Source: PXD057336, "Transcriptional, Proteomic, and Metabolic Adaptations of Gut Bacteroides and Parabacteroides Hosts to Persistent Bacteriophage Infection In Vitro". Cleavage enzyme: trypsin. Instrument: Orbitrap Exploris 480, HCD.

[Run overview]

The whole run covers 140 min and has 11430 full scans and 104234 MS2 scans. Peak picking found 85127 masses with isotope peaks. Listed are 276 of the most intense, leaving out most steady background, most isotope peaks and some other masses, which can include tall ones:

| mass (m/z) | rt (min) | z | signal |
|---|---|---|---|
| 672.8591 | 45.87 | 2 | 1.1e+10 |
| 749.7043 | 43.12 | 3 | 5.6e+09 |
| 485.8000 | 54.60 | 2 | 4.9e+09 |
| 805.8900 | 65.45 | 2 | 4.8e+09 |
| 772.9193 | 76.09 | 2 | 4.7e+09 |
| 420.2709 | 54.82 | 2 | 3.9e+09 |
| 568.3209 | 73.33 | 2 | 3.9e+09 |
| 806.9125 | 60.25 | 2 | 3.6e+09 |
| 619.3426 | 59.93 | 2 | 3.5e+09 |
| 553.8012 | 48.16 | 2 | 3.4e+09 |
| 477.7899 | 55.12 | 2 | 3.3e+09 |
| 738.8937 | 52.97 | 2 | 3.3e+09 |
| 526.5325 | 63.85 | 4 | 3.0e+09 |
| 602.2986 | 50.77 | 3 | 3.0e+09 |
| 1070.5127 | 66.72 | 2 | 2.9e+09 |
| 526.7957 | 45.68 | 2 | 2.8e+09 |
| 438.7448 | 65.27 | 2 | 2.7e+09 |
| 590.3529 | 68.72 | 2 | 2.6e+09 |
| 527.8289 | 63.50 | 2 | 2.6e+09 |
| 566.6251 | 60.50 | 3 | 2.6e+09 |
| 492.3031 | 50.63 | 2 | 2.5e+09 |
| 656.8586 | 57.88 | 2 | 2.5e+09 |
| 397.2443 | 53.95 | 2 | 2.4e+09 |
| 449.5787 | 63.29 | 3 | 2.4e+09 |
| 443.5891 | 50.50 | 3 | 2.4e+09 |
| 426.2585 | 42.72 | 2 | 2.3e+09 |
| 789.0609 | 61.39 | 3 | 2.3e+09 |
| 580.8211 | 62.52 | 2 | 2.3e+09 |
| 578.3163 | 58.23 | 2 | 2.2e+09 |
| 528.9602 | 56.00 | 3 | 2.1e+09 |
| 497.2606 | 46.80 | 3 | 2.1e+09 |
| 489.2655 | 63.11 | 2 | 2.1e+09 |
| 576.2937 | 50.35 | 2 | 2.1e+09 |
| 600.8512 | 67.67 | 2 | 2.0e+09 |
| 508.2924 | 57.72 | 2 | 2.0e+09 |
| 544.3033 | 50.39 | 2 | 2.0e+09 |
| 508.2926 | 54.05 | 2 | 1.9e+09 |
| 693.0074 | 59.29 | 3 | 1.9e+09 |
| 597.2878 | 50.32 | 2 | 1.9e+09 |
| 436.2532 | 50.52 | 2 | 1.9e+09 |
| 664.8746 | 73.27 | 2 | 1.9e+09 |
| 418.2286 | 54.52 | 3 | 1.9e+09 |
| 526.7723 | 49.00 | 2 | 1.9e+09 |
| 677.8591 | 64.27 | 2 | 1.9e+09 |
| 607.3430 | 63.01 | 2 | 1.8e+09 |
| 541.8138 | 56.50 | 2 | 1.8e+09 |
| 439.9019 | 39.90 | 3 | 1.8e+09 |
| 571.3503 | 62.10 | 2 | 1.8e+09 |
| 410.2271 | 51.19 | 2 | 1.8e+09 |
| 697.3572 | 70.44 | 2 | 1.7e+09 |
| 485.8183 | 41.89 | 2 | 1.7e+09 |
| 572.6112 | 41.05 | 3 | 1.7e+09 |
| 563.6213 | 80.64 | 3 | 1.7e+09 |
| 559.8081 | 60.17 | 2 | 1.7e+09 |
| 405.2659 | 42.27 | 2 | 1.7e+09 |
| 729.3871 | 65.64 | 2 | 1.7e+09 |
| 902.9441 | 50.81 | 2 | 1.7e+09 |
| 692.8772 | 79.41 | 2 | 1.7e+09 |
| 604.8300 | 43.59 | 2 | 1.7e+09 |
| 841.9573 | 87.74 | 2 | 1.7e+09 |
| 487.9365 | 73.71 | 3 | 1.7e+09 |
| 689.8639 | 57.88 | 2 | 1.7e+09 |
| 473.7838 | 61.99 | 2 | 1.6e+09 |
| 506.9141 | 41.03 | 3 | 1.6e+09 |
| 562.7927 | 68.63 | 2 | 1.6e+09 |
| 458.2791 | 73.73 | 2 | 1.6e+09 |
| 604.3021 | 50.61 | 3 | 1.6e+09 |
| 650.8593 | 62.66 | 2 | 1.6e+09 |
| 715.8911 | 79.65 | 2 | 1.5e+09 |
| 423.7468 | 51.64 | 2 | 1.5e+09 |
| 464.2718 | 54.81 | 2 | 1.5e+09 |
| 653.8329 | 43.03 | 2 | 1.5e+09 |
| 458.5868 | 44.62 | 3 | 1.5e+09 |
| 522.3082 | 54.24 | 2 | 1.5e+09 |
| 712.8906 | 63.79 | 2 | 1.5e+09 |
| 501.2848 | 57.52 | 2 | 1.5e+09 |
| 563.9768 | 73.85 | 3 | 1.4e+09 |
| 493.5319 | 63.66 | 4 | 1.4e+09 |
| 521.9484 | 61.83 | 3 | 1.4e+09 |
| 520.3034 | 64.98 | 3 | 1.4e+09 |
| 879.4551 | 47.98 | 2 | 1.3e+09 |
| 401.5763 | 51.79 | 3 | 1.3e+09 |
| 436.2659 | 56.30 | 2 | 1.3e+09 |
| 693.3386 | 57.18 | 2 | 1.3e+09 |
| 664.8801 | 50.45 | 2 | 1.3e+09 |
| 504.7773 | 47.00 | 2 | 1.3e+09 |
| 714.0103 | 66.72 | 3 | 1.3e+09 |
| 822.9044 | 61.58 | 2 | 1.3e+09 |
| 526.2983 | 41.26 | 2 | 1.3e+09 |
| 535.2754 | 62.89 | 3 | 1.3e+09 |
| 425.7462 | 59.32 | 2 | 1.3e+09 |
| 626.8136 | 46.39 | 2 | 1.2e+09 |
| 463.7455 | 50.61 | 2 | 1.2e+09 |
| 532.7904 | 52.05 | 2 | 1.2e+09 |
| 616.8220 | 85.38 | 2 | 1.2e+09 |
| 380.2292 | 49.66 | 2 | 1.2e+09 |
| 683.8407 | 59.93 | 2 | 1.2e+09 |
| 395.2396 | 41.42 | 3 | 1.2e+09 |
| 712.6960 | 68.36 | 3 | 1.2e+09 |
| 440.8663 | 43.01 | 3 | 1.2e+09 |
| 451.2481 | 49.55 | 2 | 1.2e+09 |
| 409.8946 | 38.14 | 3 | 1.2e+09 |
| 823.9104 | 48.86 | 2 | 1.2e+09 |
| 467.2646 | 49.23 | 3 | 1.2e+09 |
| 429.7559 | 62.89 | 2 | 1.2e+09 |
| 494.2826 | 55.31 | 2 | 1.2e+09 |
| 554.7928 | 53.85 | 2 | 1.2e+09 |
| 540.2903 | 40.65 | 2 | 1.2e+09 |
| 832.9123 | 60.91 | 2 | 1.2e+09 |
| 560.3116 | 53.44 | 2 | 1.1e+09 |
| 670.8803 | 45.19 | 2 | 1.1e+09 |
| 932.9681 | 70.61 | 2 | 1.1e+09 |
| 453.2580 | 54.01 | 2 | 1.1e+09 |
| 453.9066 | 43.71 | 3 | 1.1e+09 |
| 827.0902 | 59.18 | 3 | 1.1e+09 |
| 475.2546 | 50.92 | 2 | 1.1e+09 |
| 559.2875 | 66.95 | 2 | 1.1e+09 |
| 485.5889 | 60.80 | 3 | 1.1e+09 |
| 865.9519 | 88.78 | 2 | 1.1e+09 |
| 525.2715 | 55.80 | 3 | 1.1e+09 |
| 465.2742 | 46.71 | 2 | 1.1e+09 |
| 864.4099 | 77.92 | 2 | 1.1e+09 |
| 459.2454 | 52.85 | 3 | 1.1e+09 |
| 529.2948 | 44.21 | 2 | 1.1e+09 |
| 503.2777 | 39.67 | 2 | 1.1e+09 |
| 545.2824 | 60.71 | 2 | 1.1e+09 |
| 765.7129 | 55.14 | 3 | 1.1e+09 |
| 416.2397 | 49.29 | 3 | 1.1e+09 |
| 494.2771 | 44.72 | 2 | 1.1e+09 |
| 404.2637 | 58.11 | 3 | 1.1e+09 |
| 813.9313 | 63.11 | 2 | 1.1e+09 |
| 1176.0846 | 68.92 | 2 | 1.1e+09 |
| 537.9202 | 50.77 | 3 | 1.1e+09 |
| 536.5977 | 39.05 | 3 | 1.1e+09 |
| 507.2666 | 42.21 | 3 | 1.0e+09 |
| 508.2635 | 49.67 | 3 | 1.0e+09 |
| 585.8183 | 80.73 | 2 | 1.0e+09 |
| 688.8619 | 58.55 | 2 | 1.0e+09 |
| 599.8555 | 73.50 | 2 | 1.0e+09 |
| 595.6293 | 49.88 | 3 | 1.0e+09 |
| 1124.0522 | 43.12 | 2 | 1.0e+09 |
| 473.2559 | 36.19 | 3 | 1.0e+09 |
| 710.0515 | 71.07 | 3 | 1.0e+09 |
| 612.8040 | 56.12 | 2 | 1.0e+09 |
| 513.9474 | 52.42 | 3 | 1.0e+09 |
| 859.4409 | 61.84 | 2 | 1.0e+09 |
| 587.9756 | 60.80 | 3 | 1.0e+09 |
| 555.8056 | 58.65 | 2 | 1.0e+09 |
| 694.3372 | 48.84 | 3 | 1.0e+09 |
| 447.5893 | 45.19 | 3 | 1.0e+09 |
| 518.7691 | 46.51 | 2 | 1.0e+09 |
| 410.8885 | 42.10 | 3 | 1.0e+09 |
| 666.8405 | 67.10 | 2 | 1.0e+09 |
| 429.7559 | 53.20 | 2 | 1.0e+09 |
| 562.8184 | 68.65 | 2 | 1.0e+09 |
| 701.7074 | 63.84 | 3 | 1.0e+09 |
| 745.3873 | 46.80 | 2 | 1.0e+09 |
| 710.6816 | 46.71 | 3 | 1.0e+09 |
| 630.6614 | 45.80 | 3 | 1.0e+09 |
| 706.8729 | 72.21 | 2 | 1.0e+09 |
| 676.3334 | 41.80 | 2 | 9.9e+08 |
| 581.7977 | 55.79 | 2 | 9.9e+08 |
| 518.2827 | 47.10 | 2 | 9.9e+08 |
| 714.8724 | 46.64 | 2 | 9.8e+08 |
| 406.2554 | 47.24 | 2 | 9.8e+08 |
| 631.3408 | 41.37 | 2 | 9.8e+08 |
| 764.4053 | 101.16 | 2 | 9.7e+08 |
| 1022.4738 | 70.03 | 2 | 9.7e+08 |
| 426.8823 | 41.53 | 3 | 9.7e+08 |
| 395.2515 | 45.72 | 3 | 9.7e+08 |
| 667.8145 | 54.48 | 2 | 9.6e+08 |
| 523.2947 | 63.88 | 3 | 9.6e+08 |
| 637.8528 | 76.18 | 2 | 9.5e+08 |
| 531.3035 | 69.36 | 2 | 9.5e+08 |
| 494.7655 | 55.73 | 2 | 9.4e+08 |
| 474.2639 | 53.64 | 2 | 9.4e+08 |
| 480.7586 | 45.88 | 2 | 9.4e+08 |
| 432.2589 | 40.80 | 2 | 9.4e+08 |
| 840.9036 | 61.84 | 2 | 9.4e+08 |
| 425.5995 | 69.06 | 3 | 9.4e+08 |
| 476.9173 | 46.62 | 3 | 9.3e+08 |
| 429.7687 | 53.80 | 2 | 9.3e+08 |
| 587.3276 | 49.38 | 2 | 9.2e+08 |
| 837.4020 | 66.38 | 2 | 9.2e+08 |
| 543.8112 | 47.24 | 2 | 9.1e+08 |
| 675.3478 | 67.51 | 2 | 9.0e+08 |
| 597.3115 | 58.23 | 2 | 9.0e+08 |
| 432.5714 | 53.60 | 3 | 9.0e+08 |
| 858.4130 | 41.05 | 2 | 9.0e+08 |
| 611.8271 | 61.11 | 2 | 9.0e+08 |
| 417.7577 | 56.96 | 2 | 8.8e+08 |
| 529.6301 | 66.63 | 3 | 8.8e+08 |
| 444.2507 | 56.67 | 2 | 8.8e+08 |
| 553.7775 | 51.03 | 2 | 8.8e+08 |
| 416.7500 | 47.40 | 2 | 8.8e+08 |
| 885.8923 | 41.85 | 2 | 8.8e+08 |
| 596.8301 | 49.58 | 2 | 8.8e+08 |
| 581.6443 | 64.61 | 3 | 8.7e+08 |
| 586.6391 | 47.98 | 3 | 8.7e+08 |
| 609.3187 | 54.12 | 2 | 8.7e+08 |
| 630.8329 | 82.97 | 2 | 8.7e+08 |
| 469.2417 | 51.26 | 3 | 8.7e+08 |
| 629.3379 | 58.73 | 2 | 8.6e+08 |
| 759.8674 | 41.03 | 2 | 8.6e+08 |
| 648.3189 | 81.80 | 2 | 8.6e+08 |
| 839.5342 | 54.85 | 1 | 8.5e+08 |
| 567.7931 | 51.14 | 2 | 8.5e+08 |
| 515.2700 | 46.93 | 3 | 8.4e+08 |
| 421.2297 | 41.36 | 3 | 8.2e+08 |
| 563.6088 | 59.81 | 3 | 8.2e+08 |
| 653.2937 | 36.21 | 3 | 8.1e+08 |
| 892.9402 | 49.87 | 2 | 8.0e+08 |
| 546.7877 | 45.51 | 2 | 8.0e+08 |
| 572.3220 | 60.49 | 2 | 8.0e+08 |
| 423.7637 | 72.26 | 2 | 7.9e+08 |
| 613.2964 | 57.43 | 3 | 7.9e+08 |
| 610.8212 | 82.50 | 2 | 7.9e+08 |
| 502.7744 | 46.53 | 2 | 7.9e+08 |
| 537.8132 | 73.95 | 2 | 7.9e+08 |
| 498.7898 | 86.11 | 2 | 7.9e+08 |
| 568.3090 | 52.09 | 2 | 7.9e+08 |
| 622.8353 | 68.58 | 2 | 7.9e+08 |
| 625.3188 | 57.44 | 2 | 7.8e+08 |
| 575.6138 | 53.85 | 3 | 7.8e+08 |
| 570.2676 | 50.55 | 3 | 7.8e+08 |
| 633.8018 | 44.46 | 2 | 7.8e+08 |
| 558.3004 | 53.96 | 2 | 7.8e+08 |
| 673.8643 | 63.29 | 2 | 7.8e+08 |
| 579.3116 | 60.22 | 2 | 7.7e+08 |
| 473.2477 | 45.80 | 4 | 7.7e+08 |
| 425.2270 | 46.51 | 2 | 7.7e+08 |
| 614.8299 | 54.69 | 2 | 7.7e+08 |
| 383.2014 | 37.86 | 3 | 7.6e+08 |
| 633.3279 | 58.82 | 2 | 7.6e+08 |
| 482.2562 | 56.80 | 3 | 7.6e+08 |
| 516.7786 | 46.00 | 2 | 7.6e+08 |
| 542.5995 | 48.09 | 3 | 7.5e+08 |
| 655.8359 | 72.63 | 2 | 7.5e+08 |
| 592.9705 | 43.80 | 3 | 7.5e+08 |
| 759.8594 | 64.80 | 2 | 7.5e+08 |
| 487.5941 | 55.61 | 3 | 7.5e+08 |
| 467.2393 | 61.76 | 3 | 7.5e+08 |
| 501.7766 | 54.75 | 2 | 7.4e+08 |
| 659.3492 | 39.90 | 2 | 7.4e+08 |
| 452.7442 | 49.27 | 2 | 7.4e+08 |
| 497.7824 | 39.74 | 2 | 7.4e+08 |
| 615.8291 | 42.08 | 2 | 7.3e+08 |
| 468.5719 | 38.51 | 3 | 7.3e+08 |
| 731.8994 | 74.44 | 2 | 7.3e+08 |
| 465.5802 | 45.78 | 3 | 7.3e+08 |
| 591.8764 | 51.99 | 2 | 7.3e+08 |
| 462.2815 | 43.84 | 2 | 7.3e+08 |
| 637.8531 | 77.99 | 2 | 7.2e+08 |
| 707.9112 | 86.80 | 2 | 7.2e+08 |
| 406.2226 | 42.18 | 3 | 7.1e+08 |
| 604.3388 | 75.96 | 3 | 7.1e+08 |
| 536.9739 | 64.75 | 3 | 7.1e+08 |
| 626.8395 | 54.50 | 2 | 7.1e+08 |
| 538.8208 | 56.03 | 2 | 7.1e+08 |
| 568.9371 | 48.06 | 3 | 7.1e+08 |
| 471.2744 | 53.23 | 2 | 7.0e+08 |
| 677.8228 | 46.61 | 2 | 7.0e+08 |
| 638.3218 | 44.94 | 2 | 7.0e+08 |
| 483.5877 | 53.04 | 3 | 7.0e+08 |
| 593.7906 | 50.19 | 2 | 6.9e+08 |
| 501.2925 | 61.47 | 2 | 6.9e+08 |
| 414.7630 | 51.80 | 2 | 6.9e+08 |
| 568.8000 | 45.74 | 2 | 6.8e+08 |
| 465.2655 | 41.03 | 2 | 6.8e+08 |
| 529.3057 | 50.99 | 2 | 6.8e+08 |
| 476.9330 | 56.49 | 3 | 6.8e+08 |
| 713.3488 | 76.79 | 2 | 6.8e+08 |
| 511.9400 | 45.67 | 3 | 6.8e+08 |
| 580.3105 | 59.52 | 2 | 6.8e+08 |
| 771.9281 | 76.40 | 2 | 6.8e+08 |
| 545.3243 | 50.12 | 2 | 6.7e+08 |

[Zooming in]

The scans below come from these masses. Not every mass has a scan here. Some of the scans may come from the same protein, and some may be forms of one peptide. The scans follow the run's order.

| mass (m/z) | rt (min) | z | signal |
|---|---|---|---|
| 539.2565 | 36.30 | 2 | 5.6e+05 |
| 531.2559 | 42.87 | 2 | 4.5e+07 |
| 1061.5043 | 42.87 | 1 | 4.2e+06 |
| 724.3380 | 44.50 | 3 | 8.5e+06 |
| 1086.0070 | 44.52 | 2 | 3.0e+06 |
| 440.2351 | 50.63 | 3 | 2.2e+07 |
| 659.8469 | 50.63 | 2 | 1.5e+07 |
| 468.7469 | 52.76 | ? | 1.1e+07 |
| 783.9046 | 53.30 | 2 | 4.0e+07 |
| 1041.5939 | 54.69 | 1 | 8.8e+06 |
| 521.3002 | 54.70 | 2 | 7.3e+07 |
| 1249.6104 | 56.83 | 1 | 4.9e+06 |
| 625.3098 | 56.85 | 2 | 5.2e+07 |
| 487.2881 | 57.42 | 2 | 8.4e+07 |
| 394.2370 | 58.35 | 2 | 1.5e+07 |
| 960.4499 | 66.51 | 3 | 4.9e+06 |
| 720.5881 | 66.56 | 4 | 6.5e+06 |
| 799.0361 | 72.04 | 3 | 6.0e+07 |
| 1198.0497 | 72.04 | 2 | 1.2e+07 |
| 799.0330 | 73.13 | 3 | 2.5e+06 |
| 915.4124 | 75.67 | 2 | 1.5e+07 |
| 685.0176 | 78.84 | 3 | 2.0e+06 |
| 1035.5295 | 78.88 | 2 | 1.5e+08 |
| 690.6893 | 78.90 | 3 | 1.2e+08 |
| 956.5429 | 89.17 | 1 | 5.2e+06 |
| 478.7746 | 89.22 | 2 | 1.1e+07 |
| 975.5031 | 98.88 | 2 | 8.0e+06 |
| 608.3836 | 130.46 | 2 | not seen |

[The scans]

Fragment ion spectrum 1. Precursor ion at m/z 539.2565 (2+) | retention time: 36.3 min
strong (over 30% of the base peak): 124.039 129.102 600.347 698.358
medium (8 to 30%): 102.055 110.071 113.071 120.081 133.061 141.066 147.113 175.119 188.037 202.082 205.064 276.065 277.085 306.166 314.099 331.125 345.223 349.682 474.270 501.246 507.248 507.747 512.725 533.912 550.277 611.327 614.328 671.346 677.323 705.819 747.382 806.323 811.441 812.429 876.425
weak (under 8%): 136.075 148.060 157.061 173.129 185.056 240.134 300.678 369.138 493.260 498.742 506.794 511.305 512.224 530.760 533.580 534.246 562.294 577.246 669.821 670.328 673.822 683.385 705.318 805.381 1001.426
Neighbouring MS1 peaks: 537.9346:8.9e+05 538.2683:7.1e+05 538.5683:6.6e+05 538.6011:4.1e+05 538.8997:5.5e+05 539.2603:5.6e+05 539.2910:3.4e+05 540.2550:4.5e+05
Possible peptides: {"SNEM(+15.99)PSQLR": "very likely"}
Source protein: Capsule biosynthesis protein (DWX27_06630, A0AAQ0LQG0, Bacteroides intestinalis)
Assigned peaks:
102.055 → immonium E
175.119 → y1
185.056 → b2-NH3
202.082 → b2
300.678 → y5 2+
314.099 → b3-NH3
331.125 → b3
600.347 → y5
683.385 → y6-CH4SO
747.382 → y6
812.429 → y7-CH4SO
876.425 → y7

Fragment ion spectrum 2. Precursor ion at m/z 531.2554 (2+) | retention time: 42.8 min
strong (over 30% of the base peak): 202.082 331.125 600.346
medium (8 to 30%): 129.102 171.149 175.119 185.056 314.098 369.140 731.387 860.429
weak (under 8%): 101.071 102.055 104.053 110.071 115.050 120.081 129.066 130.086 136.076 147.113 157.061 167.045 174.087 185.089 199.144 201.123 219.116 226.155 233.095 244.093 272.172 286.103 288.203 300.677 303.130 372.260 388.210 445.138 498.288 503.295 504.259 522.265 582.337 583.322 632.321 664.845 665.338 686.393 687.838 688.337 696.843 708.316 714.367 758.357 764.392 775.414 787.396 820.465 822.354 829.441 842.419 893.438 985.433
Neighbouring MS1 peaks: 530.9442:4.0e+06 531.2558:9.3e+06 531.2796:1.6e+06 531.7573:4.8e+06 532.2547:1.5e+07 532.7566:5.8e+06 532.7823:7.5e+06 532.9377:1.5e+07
Against scan 1, this peptide measures about 16.00 Da lighter. Shared peaks include scan 1's b2, b3, y1, y5 and y5 2+. Moved by the same mass: scan 1's y6 to 731.387, y7 to 860.429.
Possible peptides: {"SNEMPSQLR": "near certain"}
Source protein: Capsule biosynthesis protein (DWX27_06630, A0AAQ0LQG0, Bacteroides intestinalis)
Assigned peaks:
101.071 → immonium Q
102.055 → immonium E
104.053 → immonium M
174.087 → a2
175.119 → y1
185.056 → b2-NH3
202.082 → b2
244.093 → NE internal
288.203 → y2
300.677 → y5 2+
303.130 → a3
314.098 → b3-NH3
331.125 → b3
445.138 → b4-NH3
503.295 → y4
582.337 → y5-H2O
583.322 → y5-NH3
600.346 → y5
714.367 → y6-NH3
731.387 → y6
842.419 → y7-H2O
860.429 → y7

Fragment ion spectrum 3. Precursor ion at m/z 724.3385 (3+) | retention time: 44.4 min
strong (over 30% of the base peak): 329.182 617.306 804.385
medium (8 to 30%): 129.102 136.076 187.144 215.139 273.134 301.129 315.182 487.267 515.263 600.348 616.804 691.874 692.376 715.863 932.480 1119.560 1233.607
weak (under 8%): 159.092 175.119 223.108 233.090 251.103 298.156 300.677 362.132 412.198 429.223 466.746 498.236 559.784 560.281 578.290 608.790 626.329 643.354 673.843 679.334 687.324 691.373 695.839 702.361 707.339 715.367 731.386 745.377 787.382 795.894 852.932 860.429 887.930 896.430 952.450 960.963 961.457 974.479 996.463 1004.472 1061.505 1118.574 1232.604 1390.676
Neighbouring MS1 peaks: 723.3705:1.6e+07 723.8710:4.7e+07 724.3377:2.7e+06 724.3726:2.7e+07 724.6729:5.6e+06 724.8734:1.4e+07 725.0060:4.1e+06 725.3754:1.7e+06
Relative to scan 2, the neutral mass is about 1109.50 Da heavier. The peaks in common include scan 2's y1, y5, y5 2+, y6 and y7.
Possible peptides: {"YSESNTVSNKSNEMPSQLR": "near certain"}
Source protein: Capsule biosynthesis protein (DWX27_06630, A0AAQ0LQG0, Bacteroides intestinalis)
Assigned peaks:
136.076 → immonium Y
175.119 → y1
223.108 → a2
233.090 → b2-H2O
251.103 → b2
300.677 → y5 2+
362.132 → b3-H2O
600.348 → y5
687.324 → y12-NH3 2+
695.839 → y12 2+
731.386 → y6
745.377 → y13 2+
787.382 → y14-NH3 2+
795.894 → y14 2+
852.932 → y15 2+
860.429 → y7
887.930 → y16-NH3 2+
896.430 → y16 2+
952.450 → y17-NH3 2+
960.963 → y17 2+
961.457 → y17 2+ iso1
974.479 → y8
1004.472 → y18 2+
1061.505 → y9
1390.676 → y12
Further peaks fit a co-eluting peptide: TINWKPESTGTGR, 2+, precursor 723.87. Ions: b2 215.139, b3 329.182, b4 515.263, y6 578.290, b5 643.354, y8 804.385, y9 932.480, y11 1232.604

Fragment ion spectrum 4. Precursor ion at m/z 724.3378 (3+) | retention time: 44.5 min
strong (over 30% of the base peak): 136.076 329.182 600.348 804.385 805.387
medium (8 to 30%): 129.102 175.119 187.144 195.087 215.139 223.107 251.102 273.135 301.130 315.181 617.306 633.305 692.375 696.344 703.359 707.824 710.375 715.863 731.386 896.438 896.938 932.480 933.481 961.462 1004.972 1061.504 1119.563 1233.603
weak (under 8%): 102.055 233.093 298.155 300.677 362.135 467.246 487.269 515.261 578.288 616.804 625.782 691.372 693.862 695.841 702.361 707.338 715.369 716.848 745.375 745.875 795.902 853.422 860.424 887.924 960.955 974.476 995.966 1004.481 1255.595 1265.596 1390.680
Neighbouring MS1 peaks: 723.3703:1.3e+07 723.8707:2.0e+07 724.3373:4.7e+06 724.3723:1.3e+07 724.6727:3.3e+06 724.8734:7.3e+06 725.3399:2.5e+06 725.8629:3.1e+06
The same precursor as scan 3 and at about the same time. Shared peaks include scan 3's y9, y12, y12 2+, y13 2+, y14 2+, y16 2+, y17 2+ and y18 2+.
Possible peptides: {"YSESNTVSNKSNEMPSQLR": "near certain"}
Source protein: Capsule biosynthesis protein (DWX27_06630, A0AAQ0LQG0, Bacteroides intestinalis)
Assigned peaks:
102.055 → immonium E
136.076 → immonium Y
175.119 → y1
223.107 → a2
233.093 → b2-H2O
251.102 → b2
300.677 → y5 2+
362.135 → b3-H2O
600.348 → y5
695.841 → y12 2+
696.344 → y12 2+ iso1
731.386 → y6
745.375 → y13 2+
745.875 → y13 2+ iso1
795.902 → y14 2+
860.424 → y7
887.924 → y16-NH3 2+
896.438 → y16 2+
896.938 → y16 2+ iso1
960.955 → y17 2+
974.476 → y8
995.966 → y18-NH3 2+
1004.481 → y18 2+
1061.504 → y9
1390.680 → y12
Further peaks fit a co-eluting peptide: TINWKPESTGTGR, 2+, precursor 723.87. Ions: b2 215.139, b3 329.182, b4 515.261, y6 578.288, y8 804.385, y9 932.480

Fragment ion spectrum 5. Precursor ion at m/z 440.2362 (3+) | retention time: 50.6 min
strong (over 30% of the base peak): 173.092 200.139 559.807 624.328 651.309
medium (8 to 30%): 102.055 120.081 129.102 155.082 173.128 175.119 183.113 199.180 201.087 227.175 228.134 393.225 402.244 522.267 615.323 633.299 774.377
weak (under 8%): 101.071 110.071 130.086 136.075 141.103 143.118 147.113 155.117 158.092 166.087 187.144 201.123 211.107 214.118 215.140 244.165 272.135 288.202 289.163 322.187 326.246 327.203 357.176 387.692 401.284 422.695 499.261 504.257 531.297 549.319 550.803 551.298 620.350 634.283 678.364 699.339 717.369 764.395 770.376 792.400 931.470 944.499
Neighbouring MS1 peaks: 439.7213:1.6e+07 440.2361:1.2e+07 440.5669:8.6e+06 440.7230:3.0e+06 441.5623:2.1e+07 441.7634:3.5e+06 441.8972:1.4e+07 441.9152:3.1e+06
Possible peptides: {"AEGLRGDAFLNR": "very likely"}
Source protein: Capsule biosynthesis protein (DWX27_06630, A0AAQ0LQG0, Bacteroides intestinalis)
Assigned peaks:
102.055 → immonium E
120.081 → immonium F
158.092 → y1-NH3
173.092 → a2
175.119 → y1
201.087 → b2
272.135 → y2-NH3
289.163 → y2
387.692 → y7-H2O 2+
402.244 → y3
531.297 → y9 2+
549.319 → y4
550.803 → y10-H2O 2+
551.298 → y10-NH3 2+
559.807 → y10 2+
615.323 → y11-H2O 2+
620.350 → y5
624.328 → y11 2+
699.339 → b7
717.369 → y6-H2O
770.376 → b8
792.400 → y7
931.470 → y8-NH3
Further peaks fit a co-eluting peptide: NLEEAFR, 2+, precursor 439.72. Ions: b2 228.134, y2 322.187, b3 357.176, y3 393.225, y4 522.267, y5 651.309, y6 764.395

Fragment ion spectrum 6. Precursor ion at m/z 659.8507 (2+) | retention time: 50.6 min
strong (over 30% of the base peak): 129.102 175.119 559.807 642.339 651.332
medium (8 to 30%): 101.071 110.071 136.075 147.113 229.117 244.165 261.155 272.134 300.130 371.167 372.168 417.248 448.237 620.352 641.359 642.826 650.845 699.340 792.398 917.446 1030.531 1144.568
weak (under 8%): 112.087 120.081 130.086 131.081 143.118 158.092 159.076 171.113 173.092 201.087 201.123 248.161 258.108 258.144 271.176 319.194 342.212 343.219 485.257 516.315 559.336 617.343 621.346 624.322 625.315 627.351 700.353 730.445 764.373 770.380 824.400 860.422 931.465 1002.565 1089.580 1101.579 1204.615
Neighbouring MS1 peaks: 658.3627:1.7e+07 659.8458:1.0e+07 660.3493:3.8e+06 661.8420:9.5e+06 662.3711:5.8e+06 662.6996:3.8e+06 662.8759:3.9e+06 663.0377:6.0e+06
Same neutral mass as scan 5, at another charge and at about the same time. Shared peaks include scan 5's b2, b7, b8, y1, y5, y7, y10 2+ and y11 2+.
Possible peptides: {"AEGLRGDAFLNR": "very likely"}
Source protein: Capsule biosynthesis protein (DWX27_06630, A0AAQ0LQG0, Bacteroides intestinalis)
Assigned peaks:
112.087 → immonium R-NH3
120.081 → immonium F
158.092 → y1-NH3
173.092 → a2
175.119 → y1
201.087 → b2
258.108 → b3
272.134 → y2-NH3
559.807 → y10 2+
620.352 → y5
624.322 → y11 2+
650.845 → prec-H2O 2+
651.332 → prec-NH3 2+
699.340 → b7
770.380 → b8
792.398 → y7
917.446 → b9
931.465 → y8-NH3
1030.531 → b10
1101.579 → y10-NH3
1144.568 → b11
Further peaks fit a co-eluting peptide: IDSGSQTIVGVNK, 2+, precursor 659.35. Ions: y1 147.113, b2 229.117, y2 261.155, y4 417.248, y5 516.315, y7 730.445, y12 1204.615

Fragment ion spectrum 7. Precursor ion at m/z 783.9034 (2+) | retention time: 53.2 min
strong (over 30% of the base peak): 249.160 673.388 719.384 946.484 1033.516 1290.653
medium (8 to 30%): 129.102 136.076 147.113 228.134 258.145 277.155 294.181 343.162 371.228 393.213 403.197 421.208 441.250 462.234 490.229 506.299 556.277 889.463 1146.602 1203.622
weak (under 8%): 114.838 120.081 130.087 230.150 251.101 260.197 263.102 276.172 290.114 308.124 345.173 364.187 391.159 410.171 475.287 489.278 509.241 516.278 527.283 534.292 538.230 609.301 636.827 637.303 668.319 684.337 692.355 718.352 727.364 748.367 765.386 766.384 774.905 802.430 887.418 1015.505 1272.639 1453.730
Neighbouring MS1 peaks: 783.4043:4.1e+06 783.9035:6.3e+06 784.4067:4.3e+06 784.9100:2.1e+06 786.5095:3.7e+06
Possible peptides: {"IYSGISGSEPTSQIK": "near certain"}
Source protein: Capsule biosynthesis protein (DWX27_06630, A0AAQ0LQG0, Bacteroides intestinalis)
Assigned peaks:
129.102 → y1-H2O
130.087 → y1-NH3
136.076 → immonium Y
147.113 → y1
249.160 → a2
251.101 → YS internal
258.145 → SGI internal
260.197 → y2
277.155 → b2
290.114 → YSG-H2O internal
308.124 → YSG internal
364.187 → b3
371.228 → y3-NH3
393.213 → a4
403.197 → b4-H2O
421.208 → b4
475.287 → y4
506.299 → a5
516.278 → b5-H2O
527.283 → PTSQI internal
534.292 → b5
636.827 → y13-H2O 2+
673.388 → y6
718.352 → y14-H2O 2+
727.364 → y14 2+
774.905 → prec-H2O 2+
802.430 → y7
889.463 → y8
946.484 → y9
1015.505 → y10-H2O
1033.516 → y10
1146.602 → y11
1203.622 → y12
1272.639 → y13-H2O
1290.653 → y13
1453.730 → y14

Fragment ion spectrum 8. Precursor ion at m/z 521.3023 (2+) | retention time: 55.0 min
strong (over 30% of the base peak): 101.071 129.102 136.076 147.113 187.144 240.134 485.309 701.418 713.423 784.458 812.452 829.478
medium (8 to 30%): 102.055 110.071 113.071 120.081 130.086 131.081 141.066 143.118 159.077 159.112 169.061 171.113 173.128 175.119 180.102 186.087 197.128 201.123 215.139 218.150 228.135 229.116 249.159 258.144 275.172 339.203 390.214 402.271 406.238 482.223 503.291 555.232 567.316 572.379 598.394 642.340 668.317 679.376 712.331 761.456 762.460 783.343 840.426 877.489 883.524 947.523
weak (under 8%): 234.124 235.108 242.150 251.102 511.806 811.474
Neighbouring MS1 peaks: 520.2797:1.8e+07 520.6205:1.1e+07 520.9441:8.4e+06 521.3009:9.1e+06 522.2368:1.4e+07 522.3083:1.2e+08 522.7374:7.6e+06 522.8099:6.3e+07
Possible peptides: {"GTVADIPLQK": "near certain"}
Source protein: Capsule biosynthesis protein (DWX27_06630, A0AAQ0LQG0, Bacteroides intestinalis)
Assigned peaks:
101.071 → immonium Q
129.102 → y1-H2O
130.086 → y1-NH3
131.081 → a2
141.066 → b2-H2O
147.113 → y1
159.077 → b2
240.134 → b3-H2O
258.144 → b3
275.172 → y2
339.203 → PLQ internal
485.309 → y4
598.394 → y5
713.423 → y6
784.458 → y7
883.524 → y8

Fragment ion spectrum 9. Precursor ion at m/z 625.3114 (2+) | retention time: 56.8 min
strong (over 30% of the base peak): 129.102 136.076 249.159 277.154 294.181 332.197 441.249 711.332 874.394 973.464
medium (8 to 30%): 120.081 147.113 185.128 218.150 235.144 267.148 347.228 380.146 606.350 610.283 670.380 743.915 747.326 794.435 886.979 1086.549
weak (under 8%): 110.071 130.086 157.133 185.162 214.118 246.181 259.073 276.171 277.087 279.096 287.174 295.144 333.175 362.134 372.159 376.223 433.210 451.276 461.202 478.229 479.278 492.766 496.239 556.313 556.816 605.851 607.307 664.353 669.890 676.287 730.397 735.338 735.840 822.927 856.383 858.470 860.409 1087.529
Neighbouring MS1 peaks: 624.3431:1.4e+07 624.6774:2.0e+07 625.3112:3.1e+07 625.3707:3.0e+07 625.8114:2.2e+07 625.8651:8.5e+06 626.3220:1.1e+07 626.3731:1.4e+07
Possible peptides: {"YLVYTNYDAK": "near certain"}
Source protein: DUF4136 domain-containing protein (DWX27_13710, A0A3E4KWV8, Bacteroides intestinalis)
Assigned peaks:
129.102 → y1-H2O
130.086 → y1-NH3
136.076 → immonium Y
147.113 → y1
218.150 → y2
249.159 → a2
277.154 → b2
279.096 → YD internal
333.175 → y3
376.223 → b3
478.229 → y4-H2O
496.239 → y4
610.283 → y5
711.332 → y6
856.383 → y7-H2O
874.394 → y7
973.464 → y8
1086.549 → y9

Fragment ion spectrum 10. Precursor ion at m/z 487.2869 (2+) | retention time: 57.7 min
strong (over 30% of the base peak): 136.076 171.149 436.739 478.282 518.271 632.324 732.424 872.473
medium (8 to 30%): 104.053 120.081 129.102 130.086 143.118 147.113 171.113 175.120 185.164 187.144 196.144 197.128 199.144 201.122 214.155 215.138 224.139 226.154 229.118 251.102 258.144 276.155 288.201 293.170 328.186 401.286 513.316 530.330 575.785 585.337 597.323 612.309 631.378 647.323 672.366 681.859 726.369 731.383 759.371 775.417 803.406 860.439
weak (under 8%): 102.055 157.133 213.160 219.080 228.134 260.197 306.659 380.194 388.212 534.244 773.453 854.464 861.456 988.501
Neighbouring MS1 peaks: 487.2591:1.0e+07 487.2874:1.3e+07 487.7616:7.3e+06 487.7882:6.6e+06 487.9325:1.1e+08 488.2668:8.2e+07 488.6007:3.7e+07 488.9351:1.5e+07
Possible peptides: {"QITTELLR": "near certain"}
Source protein: Capsule biosynthesis protein (DWX27_06630, A0AAQ0LQG0, Bacteroides intestinalis)
Assigned peaks:
102.055 → immonium E
175.120 → y1
214.155 → a2
224.139 → b2-H2O
288.201 → y2
401.286 → y3
478.282 → prec-H2O 2+
530.330 → y4
631.378 → y5
732.424 → y6
Further peaks fit a co-eluting peptide: VVIDYPKLEEEK, 3+, precursor 487.93. Ions: y1 147.113, b2 199.144, y2 276.155, y4 534.244, y5 647.323, y6 775.417, y7 872.473

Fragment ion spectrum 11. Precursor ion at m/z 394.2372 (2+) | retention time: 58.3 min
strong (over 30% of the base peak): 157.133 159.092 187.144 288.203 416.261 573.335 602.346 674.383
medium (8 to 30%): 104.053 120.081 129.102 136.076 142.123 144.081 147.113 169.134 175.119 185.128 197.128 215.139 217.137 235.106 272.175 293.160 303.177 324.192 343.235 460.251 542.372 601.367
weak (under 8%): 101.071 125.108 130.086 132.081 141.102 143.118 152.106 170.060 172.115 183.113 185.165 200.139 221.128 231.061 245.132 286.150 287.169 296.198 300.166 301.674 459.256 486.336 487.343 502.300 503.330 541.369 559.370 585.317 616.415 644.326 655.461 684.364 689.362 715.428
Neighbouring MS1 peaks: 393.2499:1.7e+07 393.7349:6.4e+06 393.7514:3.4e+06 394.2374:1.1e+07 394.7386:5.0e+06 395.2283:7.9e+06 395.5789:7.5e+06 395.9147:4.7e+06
Possible peptides: {"LTLGDIR": "likely"}
Source protein: Capsule biosynthesis protein (DWX27_06630, A0AAQ0LQG0, Bacteroides intestinalis), if the peptide is right
Assigned peaks:
175.119 → y1
187.144 → a2
197.128 → b2-H2O
215.139 → b2
287.169 → y5 2+
288.203 → y2
460.251 → y4
573.335 → y5
674.383 → y6

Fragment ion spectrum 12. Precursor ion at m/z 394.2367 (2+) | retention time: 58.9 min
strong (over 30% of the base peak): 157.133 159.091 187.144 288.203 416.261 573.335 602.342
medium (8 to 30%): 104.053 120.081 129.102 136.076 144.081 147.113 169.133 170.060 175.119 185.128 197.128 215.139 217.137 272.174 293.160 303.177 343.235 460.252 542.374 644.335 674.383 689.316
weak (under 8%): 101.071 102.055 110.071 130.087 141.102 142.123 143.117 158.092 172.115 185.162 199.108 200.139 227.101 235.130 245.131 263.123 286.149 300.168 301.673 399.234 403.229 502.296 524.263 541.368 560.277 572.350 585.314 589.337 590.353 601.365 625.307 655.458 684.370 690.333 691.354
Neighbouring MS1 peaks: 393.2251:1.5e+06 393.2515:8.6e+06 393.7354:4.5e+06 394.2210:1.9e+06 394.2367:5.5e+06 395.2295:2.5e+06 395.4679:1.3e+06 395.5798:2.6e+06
Possible peptides: {"LTLGDIR": "very likely"}
Source protein: Capsule biosynthesis protein (DWX27_06630, A0AAQ0LQG0, Bacteroides intestinalis)
Assigned peaks:
158.092 → y1-NH3
175.119 → y1
187.144 → a2
197.128 → b2-H2O
215.139 → b2
288.203 → y2
403.229 → y3
460.252 → y4
573.335 → y5
674.383 → y6

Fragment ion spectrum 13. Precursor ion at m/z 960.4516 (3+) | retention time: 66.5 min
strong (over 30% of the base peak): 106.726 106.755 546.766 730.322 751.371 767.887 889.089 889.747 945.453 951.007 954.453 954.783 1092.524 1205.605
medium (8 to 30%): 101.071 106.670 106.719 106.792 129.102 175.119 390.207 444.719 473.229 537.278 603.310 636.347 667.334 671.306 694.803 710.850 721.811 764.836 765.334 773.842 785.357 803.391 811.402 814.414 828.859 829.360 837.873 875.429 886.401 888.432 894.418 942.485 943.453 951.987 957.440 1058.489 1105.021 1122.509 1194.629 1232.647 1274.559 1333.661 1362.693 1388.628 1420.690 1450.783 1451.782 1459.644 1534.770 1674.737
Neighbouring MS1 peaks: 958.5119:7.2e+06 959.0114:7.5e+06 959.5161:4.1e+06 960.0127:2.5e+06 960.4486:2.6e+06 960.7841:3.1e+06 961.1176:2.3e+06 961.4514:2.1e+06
Possible peptides: {"VDNRADNTATTDNASQIFGHDVFTNR": "near certain"}
Source protein: Capsule biosynthesis protein (DWX27_06630, A0AAQ0LQG0, Bacteroides intestinalis)
Assigned peaks:
101.071 → immonium Q
175.119 → y1
390.207 → y3
444.719 → y7 2+
473.229 → y8 2+
537.278 → y4
546.766 → y9 2+
603.310 → y10 2+
636.347 → y5
667.334 → y11 2+
671.306 → b6
694.803 → b13 2+
710.850 → y12 2+
721.811 → b14-NH3 2+
730.322 → b14 2+
751.371 → y6
764.836 → b15-H2O 2+
765.334 → b15-NH3 2+
773.842 → b15 2+
785.357 → b7
803.391 → y14 2+
828.859 → b16-H2O 2+
829.360 → b16-NH3 2+
837.873 → b16 2+
886.401 → b8
888.432 → y7
889.089 → y24 3+
894.418 → b17 2+
945.453 → y8
954.453 → prec-H2O 3+
954.783 → prec-NH3 3+
957.440 → b9
1058.489 → b10
1092.524 → y9
1105.021 → y20 2+
1122.509 → b21 2+
1205.605 → y10
1274.559 → b12
1333.661 → y11
1420.690 → y12
1459.644 → b14
1674.737 → b16

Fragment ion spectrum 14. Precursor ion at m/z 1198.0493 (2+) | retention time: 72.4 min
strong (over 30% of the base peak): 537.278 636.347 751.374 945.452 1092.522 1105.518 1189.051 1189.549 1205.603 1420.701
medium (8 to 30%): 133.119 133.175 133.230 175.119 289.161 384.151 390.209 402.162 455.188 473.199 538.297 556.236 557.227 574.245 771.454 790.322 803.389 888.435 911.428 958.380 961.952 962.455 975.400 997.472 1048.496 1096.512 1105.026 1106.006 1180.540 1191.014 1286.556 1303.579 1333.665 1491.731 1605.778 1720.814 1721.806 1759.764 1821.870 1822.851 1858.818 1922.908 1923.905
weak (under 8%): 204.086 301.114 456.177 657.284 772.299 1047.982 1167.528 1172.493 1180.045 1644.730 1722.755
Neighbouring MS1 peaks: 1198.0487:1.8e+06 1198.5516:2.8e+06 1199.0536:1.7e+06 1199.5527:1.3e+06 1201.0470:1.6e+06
Against scan 13, the neutral mass is about 484.25 Da lighter. Shared peaks include that scan's y7, y8, y9, y10, y11, y12, y14 2+ and y20 2+. Moved by the same mass: scan 13's b7 to 301.114 (b3 here), b8 to 402.162 (b4 here), b9 to 473.199 (b5 here), b10 to 574.245 (b6 here), b12 to 790.322 (b8 here).
Possible peptides: {"ADNTATTDNASQIFGHDVFTNR": "near certain"}
Source protein: Capsule biosynthesis protein (DWX27_06630, A0AAQ0LQG0, Bacteroides intestinalis)
Assigned peaks:
175.119 → y1
289.161 → y2
301.114 → b3
384.151 → b4-H2O
390.209 → y3
402.162 → b4
455.188 → b5-H2O
456.177 → b5-NH3
473.199 → b5
537.278 → y4
556.236 → b6-H2O
557.227 → b6-NH3
574.245 → b6
636.347 → y5
657.284 → b7-H2O
751.374 → y6
790.322 → b8
803.389 → y14 2+
888.435 → y7
911.428 → y16 2+
945.452 → y8
958.380 → b10-NH3
961.952 → y17 2+
962.455 → y17 2+ iso1
975.400 → b10
997.472 → y18 2+
1092.522 → y9
1096.512 → y20-NH3 2+
1105.026 → y20 2+
1172.493 → b12-H2O
1189.051 → prec-H2O 2+
1189.549 → prec-NH3 2+
1205.603 → y10
1286.556 → b13-NH3
1303.579 → b13
1333.665 → y11
1420.701 → y12
1491.731 → y13
1605.778 → y14
1644.730 → b16
1720.814 → y15
1721.806 → y15 iso1
1759.764 → b17
1821.870 → y16
1858.818 → b18
1922.908 → y17
1923.905 → y17 iso1

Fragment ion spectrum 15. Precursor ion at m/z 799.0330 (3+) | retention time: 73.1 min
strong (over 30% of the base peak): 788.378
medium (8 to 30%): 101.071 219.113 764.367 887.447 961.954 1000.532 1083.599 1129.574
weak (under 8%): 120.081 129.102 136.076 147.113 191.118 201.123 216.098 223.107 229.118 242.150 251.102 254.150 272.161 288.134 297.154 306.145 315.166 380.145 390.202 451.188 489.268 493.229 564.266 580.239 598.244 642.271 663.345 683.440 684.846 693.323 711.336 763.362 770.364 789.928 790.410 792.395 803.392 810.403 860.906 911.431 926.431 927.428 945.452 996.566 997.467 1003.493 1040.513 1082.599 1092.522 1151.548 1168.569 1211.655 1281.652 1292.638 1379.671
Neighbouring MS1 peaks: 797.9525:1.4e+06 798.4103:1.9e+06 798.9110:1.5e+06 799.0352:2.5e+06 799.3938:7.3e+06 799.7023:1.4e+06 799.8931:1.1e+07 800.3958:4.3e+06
The same neutral mass as scan 14, in a different charge state. Recurring here: that scan's y8, y9, y14 2+, y16 2+, y17 2+ and y18 2+.
Possible peptides: {"ADNTATTDNASQIFGHDVFTNR": "very likely"}
Source protein: Capsule biosynthesis protein (DWX27_06630, A0AAQ0LQG0, Bacteroides intestinalis)
Assigned peaks:
101.071 → immonium Q
120.081 → immonium F
803.392 → y14 2+
860.906 → y15 2+
911.431 → y16 2+
945.452 → y8
961.954 → y17 2+
997.467 → y18 2+
1092.522 → y9
Further peaks fit a co-eluting peptide: FASYELVPSDVQDK, 2+, precursor 799.39. Ions: y1 147.113, b2 219.113, b3 306.145, y4 489.268, b6 711.336, y7 788.378, b7 810.403, y8 887.447, y9 1000.532, y10 1129.574, y11 1292.638, y12 1379.671

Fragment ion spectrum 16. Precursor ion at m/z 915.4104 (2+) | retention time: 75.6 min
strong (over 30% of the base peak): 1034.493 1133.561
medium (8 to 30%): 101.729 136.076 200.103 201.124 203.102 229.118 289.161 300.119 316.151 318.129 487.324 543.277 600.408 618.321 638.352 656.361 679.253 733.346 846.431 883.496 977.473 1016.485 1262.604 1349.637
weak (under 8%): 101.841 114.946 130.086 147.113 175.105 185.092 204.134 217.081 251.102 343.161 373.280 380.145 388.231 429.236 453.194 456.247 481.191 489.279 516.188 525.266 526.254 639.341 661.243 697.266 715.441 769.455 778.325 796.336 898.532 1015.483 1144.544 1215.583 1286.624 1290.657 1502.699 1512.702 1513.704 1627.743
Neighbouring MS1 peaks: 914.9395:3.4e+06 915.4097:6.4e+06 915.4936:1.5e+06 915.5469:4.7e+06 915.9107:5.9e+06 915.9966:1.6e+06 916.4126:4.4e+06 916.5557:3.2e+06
Possible peptides: {"TTDYSEVGMLDETVGGR": "near certain"}
Source protein: Capsule biosynthesis protein (DWX27_06630, A0AAQ0LQG0, Bacteroides intestinalis)
Assigned peaks:
136.076 → immonium Y
185.092 → b2-H2O
201.124 → TV internal
203.102 → b2
217.081 → TD internal
229.118 → EV internal
251.102 → YS internal
289.161 → y3
300.119 → b3-H2O
316.151 → SEV internal
318.129 → b3
380.145 → TDY internal
388.231 → y4
481.191 → b4
489.279 → y5
618.321 → y6
679.253 → b6-H2O
697.266 → b6
733.346 → y7
778.325 → b7-H2O
796.336 → b7
846.431 → y8
977.473 → y9
1016.485 → y10-H2O
1034.493 → y10
1133.561 → y11
1262.604 → y12
1349.637 → y13
1512.702 → y14
1513.704 → y14 iso1

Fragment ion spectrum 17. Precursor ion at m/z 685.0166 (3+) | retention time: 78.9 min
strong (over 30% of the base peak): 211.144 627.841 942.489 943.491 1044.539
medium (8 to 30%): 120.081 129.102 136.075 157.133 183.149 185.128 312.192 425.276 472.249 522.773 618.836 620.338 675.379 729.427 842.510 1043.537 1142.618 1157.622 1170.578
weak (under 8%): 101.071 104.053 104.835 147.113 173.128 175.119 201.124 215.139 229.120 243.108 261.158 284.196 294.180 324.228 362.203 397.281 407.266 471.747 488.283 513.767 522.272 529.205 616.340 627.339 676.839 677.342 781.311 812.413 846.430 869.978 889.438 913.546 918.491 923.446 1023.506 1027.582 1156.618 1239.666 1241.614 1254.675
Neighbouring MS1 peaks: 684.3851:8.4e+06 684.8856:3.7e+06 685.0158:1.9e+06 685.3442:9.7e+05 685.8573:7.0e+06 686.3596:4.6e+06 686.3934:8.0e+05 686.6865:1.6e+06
Possible peptides: {"LAVEGVN(-17.03)QAFTQSSYLTNK": "long shot", "LAVEGVNQ(-17.03)AFTQSSYLTNK": "long shot"}
The site of the modification is ambiguous.
Source protein: DUF4136 domain-containing protein (DWX27_13710, A0A3E4KWV8, Bacteroides intestinalis), if the peptide is right
Assigned peaks, assuming the first:
101.071 → immonium Q
120.081 → immonium F
129.102 → y1-H2O
136.075 → immonium Y
147.113 → y1
157.133 → a2
185.128 → b2
261.158 → y2
284.196 → b3
362.203 → y3
620.338 → y5-H2O
812.413 → y7
923.446 → y8-NH3
1023.506 → y9-H2O
1170.578 → y10-H2O
1241.614 → b12

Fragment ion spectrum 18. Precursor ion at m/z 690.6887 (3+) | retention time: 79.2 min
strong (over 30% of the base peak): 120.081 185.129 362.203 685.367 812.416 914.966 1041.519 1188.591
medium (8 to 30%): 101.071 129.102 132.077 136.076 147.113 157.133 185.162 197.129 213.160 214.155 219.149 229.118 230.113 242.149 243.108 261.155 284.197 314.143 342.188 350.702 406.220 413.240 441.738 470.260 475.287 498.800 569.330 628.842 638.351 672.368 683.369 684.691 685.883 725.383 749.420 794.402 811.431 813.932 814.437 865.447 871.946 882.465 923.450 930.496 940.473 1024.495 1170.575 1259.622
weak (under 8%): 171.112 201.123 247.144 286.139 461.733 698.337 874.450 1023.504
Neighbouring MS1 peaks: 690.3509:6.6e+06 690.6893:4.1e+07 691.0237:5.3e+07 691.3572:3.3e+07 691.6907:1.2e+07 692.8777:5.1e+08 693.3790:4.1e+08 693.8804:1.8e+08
Possible peptides: {"LAVEGVNQAFTQSSYLTNK": "near certain"}
Source protein: DUF4136 domain-containing protein (DWX27_13710, A0A3E4KWV8, Bacteroides intestinalis)
Assigned peaks:
101.071 → immonium Q
120.081 → immonium F
129.102 → y1-H2O
136.076 → immonium Y
147.113 → y1
157.133 → a2
171.112 → AV internal
185.129 → b2
201.123 → VE-CO internal
229.118 → VE internal
230.113 → TQ internal
243.108 → NQ internal
261.155 → y2
284.197 → b3
286.139 → VEG internal
314.143 → NQA internal
362.203 → y3
413.240 → b4
461.733 → y8-H2O 2+
470.260 → b5
475.287 → y4
569.330 → b6
638.351 → y5
683.369 → b7
684.691 → prec-H2O 3+
725.383 → y6
794.402 → b8-NH3
811.431 → b8
812.416 → y7
865.447 → b9-NH3
882.465 → b9
923.450 → y8-NH3
940.473 → y8
1023.504 → y9-H2O
1024.495 → y9-NH3
1041.519 → y9
1170.575 → y10-H2O
1188.591 → y10
1259.622 → y11

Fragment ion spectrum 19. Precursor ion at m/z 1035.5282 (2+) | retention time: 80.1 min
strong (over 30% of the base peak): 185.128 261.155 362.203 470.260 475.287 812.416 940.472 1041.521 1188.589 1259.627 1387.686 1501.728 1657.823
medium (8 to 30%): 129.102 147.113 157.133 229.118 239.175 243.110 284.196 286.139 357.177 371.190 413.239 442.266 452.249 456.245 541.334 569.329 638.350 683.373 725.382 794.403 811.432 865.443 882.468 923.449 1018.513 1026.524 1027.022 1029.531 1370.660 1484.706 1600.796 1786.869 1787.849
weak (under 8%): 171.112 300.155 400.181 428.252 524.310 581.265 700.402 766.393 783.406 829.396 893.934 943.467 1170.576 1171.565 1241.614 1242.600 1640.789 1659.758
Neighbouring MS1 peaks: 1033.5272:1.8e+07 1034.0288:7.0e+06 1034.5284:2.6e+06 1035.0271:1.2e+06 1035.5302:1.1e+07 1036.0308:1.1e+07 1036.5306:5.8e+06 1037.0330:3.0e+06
The same neutral mass as scan 18, in a different charge state. The peaks in common include that scan's y4, y5, y6, y7, y8, y9, y10 and y11.
Possible peptides: {"LAVEGVNQAFTQSSYLTNK": "near certain"}
Source protein: DUF4136 domain-containing protein (DWX27_13710, A0A3E4KWV8, Bacteroides intestinalis)
Assigned peaks:
129.102 → y1-H2O
147.113 → y1
157.133 → a2
171.112 → AV internal
185.128 → b2
229.118 → VE internal
243.110 → NQ internal
261.155 → y2
284.196 → b3
286.139 → VEG internal
300.155 → AVE internal
357.177 → AVEG internal
362.203 → y3
400.181 → EGVN internal
413.239 → b4
442.266 → a5
452.249 → b5-H2O
470.260 → b5
475.287 → y4
541.334 → a6
569.329 → b6
638.350 → y5
683.373 → b7
725.382 → y6
794.403 → b8-NH3
811.432 → b8
812.416 → y7
865.443 → b9-NH3
882.468 → b9
893.934 → y16 2+
923.449 → y8-NH3
940.472 → y8
943.467 → y17 2+
1026.524 → prec-H2O 2+
1027.022 → prec-NH3 2+
1029.531 → b10
1041.521 → y9
1170.576 → y10-H2O
1171.565 → y10-NH3
1188.589 → y10
1241.614 → b12-NH3
1242.600 → y11-NH3
1259.627 → y11
1370.660 → y12-NH3
1387.686 → y12
1484.706 → y13-NH3
1501.728 → y13
1600.796 → y14
1640.789 → y15-NH3
1657.823 → y15
1786.869 → y16

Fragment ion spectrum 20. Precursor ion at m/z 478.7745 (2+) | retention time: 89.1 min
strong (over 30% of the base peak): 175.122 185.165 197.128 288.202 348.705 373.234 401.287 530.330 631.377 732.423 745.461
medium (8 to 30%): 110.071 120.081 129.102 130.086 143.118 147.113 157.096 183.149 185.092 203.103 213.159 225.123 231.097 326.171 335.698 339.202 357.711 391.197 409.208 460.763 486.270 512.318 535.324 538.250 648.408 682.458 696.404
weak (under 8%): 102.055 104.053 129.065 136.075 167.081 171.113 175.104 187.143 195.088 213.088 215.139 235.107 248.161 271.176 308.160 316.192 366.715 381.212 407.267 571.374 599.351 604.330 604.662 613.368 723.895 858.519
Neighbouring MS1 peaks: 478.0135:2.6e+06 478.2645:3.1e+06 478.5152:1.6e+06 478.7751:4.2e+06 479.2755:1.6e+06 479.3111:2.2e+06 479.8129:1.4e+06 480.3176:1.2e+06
Against scan 10, the neutral mass is about 17.02 Da lighter. The peaks in common include scan 10's y1, y2, y3, y4, y5 and y6.
Possible peptides: {"(-17.03)-QITTELLR": "near certain"}
Source protein: Capsule biosynthesis protein (DWX27_06630, A0AAQ0LQG0, Bacteroides intestinalis)
Assigned peaks:
102.055 → immonium E
175.122 → y1
185.092 → TT-H2O internal
187.143 → IT-CO internal
197.128 → a2
203.103 → TT internal
213.088 → TE-H2O internal
215.139 → IT internal
225.123 → b2
231.097 → TE internal
271.176 → y2-NH3
288.202 → y2
308.160 → b3-H2O
316.192 → y5 2+
326.171 → b3
357.711 → y6-H2O 2+
366.715 → y6 2+
401.287 → y3
409.208 → b4-H2O
512.318 → y4-H2O
530.330 → y4
538.250 → b5-H2O
613.368 → y5-H2O
631.377 → y5
732.423 → y6
Further peaks fit a co-eluting peptide: IVPLQFLK, 2+, precursor 479.31. Ions: y1 147.113, b2 213.159, y3 407.267, y4 535.324, y5 648.408, y6 745.461

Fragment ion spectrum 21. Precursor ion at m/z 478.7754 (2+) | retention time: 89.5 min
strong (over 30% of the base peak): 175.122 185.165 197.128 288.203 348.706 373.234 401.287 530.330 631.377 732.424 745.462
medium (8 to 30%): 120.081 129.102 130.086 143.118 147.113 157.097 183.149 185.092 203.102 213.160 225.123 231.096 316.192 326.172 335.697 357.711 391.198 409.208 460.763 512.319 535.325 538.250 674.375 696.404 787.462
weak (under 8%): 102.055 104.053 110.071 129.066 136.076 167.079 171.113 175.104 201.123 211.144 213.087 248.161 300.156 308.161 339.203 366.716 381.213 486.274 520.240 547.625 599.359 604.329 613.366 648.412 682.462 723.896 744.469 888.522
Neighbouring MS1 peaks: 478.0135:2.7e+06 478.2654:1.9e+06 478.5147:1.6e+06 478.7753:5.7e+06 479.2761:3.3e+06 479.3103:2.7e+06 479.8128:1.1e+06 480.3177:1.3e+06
Same precursor as scan 20 and at about the same time. Recurring here: scan 20's b3, y2, y3, y4, y5, y5 2+, y6 and y6 2+.
Possible peptides: {"(-17.03)-QITTELLR": "near certain"}
Source protein: Capsule biosynthesis protein (DWX27_06630, A0AAQ0LQG0, Bacteroides intestinalis)
Assigned peaks:
102.055 → immonium E
185.092 → TT-H2O internal
197.128 → a2
203.102 → TT internal
213.087 → TE-H2O internal
225.123 → b2
231.096 → TE internal
288.203 → y2
308.161 → b3-H2O
316.192 → y5 2+
326.172 → b3
357.711 → y6-H2O 2+
366.716 → y6 2+
401.287 → y3
409.208 → b4-H2O
512.319 → y4-H2O
530.330 → y4
538.250 → b5-H2O
613.366 → y5-H2O
631.377 → y5
732.424 → y6

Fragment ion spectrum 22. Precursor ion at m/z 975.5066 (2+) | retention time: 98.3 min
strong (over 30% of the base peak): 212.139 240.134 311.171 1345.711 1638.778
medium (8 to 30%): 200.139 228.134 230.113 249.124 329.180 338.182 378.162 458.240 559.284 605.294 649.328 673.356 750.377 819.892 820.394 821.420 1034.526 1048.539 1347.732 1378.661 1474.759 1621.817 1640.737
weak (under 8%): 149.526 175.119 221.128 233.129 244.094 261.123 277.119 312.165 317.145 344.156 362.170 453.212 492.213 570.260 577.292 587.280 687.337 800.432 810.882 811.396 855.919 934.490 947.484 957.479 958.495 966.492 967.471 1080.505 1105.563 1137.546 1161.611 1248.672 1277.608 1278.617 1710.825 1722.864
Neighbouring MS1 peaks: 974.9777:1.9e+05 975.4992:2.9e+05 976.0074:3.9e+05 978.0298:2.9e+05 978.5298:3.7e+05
Possible peptides: {"NLTFEPSINLATPVDYR": "near certain"}
Source protein: Capsule biosynthesis protein (DWX27_06630, A0AAQ0LQG0, Bacteroides intestinalis)
Assigned peaks:
175.119 → y1
200.139 → a2
221.128 → TF-CO internal
228.134 → b2
249.124 → TF internal
277.119 → FE internal
311.171 → b3-H2O
329.180 → b3
338.182 → y2
378.162 → TFE internal
453.212 → y3
458.240 → b4-H2O
587.280 → b5-H2O
605.294 → b5
649.328 → y5
673.356 → y12 2+
750.377 → y6
821.420 → y7
934.490 → y8
966.492 → prec-H2O 2+
1048.539 → y9
1161.611 → y10
1248.672 → y11
1345.711 → y12
1474.759 → y13
1621.817 → y14
1722.864 → y15

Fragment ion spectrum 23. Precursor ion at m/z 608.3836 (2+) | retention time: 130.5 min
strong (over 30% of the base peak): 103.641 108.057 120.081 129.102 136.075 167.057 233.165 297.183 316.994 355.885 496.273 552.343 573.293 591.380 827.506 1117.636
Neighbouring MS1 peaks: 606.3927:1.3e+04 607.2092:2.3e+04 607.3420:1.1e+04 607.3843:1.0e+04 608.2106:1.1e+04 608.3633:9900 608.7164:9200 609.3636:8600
Possible peptides: {"KFILISPKNR": "toss-up"}
Source protein: Glycosyl transferase (BatF92_22440, A0A679HN55, Bacteroides thetaiotaomicron), if the peptide is right
Assigned peaks:
120.081 → immonium F
827.506 → y7

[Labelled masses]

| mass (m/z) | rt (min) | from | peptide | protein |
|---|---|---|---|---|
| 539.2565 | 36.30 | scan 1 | SNEM(+15.99)PSQLR | Capsule biosynthesis protein (A0AAQ0LQG0) |
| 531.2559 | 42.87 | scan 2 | SNEMPSQLR | Capsule biosynthesis protein (A0AAQ0LQG0) |
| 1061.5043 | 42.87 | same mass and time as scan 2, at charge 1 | SNEMPSQLR | Capsule biosynthesis protein (A0AAQ0LQG0) |
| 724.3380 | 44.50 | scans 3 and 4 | YSESNTVSNKSNEMPSQLR | Capsule biosynthesis protein (A0AAQ0LQG0) |
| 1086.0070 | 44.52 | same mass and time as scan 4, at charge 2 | YSESNTVSNKSNEMPSQLR | Capsule biosynthesis protein (A0AAQ0LQG0) |
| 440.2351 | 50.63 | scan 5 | AEGLRGDAFLNR | Capsule biosynthesis protein (A0AAQ0LQG0) |
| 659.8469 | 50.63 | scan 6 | AEGLRGDAFLNR | Capsule biosynthesis protein (A0AAQ0LQG0) |
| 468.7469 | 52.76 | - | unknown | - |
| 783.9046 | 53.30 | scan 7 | IYSGISGSEPTSQIK | Capsule biosynthesis protein (A0AAQ0LQG0) |
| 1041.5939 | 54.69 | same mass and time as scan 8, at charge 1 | GTVADIPLQK | Capsule biosynthesis protein (A0AAQ0LQG0) |
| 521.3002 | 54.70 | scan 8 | GTVADIPLQK | Capsule biosynthesis protein (A0AAQ0LQG0) |
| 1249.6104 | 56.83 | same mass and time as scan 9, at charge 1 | YLVYTNYDAK | DUF4136 domain-containing protein (A0A3E4KWV8) |
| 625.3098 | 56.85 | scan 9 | YLVYTNYDAK | DUF4136 domain-containing protein (A0A3E4KWV8) |
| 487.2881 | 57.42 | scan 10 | QITTELLR | Capsule biosynthesis protein (A0AAQ0LQG0) |
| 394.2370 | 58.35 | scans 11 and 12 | LTLGDIR | Capsule biosynthesis protein (A0AAQ0LQG0) |
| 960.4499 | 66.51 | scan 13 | VDNRADNTATTDNASQIFGHDVFTNR | Capsule biosynthesis protein (A0AAQ0LQG0) |
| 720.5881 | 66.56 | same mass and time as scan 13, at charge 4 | VDNRADNTATTDNASQIFGHDVFTNR | Capsule biosynthesis protein (A0AAQ0LQG0) |
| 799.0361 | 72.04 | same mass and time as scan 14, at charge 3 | ADNTATTDNASQIFGHDVFTNR | Capsule biosynthesis protein (A0AAQ0LQG0) |
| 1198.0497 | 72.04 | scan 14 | ADNTATTDNASQIFGHDVFTNR | Capsule biosynthesis protein (A0AAQ0LQG0) |
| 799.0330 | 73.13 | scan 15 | ADNTATTDNASQIFGHDVFTNR | Capsule biosynthesis protein (A0AAQ0LQG0) |
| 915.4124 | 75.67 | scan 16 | TTDYSEVGMLDETVGGR | Capsule biosynthesis protein (A0AAQ0LQG0) |
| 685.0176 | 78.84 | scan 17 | LAVEGVN(-17.03)QAFTQSSYLTNK (only a guess) | DUF4136 domain-containing protein (A0A3E4KWV8), if the peptide is right |
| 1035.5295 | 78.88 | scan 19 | LAVEGVNQAFTQSSYLTNK | DUF4136 domain-containing protein (A0A3E4KWV8) |
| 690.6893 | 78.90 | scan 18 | LAVEGVNQAFTQSSYLTNK | DUF4136 domain-containing protein (A0A3E4KWV8) |
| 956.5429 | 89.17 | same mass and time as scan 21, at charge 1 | (-17.03)-QITTELLR | Capsule biosynthesis protein (A0AAQ0LQG0) |
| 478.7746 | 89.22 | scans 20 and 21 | (-17.03)-QITTELLR | Capsule biosynthesis protein (A0AAQ0LQG0) |
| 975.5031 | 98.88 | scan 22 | NLTFEPSINLATPVDYR | Capsule biosynthesis protein (A0AAQ0LQG0) |
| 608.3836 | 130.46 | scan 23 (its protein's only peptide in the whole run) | KFILISPKNR (uncertain) | Glycosyl transferase (A0A679HN55), if the peptide is right (rests on one peptide) |

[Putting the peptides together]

- Scans 1, 2, 3, 4, 5, 6, 7, 8, 10, 12, 13, 14, 15, 16, 20, 21 and 22: 11 peptides of Capsule biosynthesis protein (DWX27_06630, A0AAQ0LQG0, Bacteroides intestinalis). These scans cover residues 44-51, 66-84, 98-157, 215-236, 434-445 and 470-479 of its 816 residues. Scan 11 may belong here too.
- Scans 9, 18 and 19: 2 peptides of DUF4136 domain-containing protein (DWX27_13710, A0A3E4KWV8, Bacteroides intestinalis). These scans cover residues 30-39 and 192-210 of its 210 residues. Scan 17 may belong here too.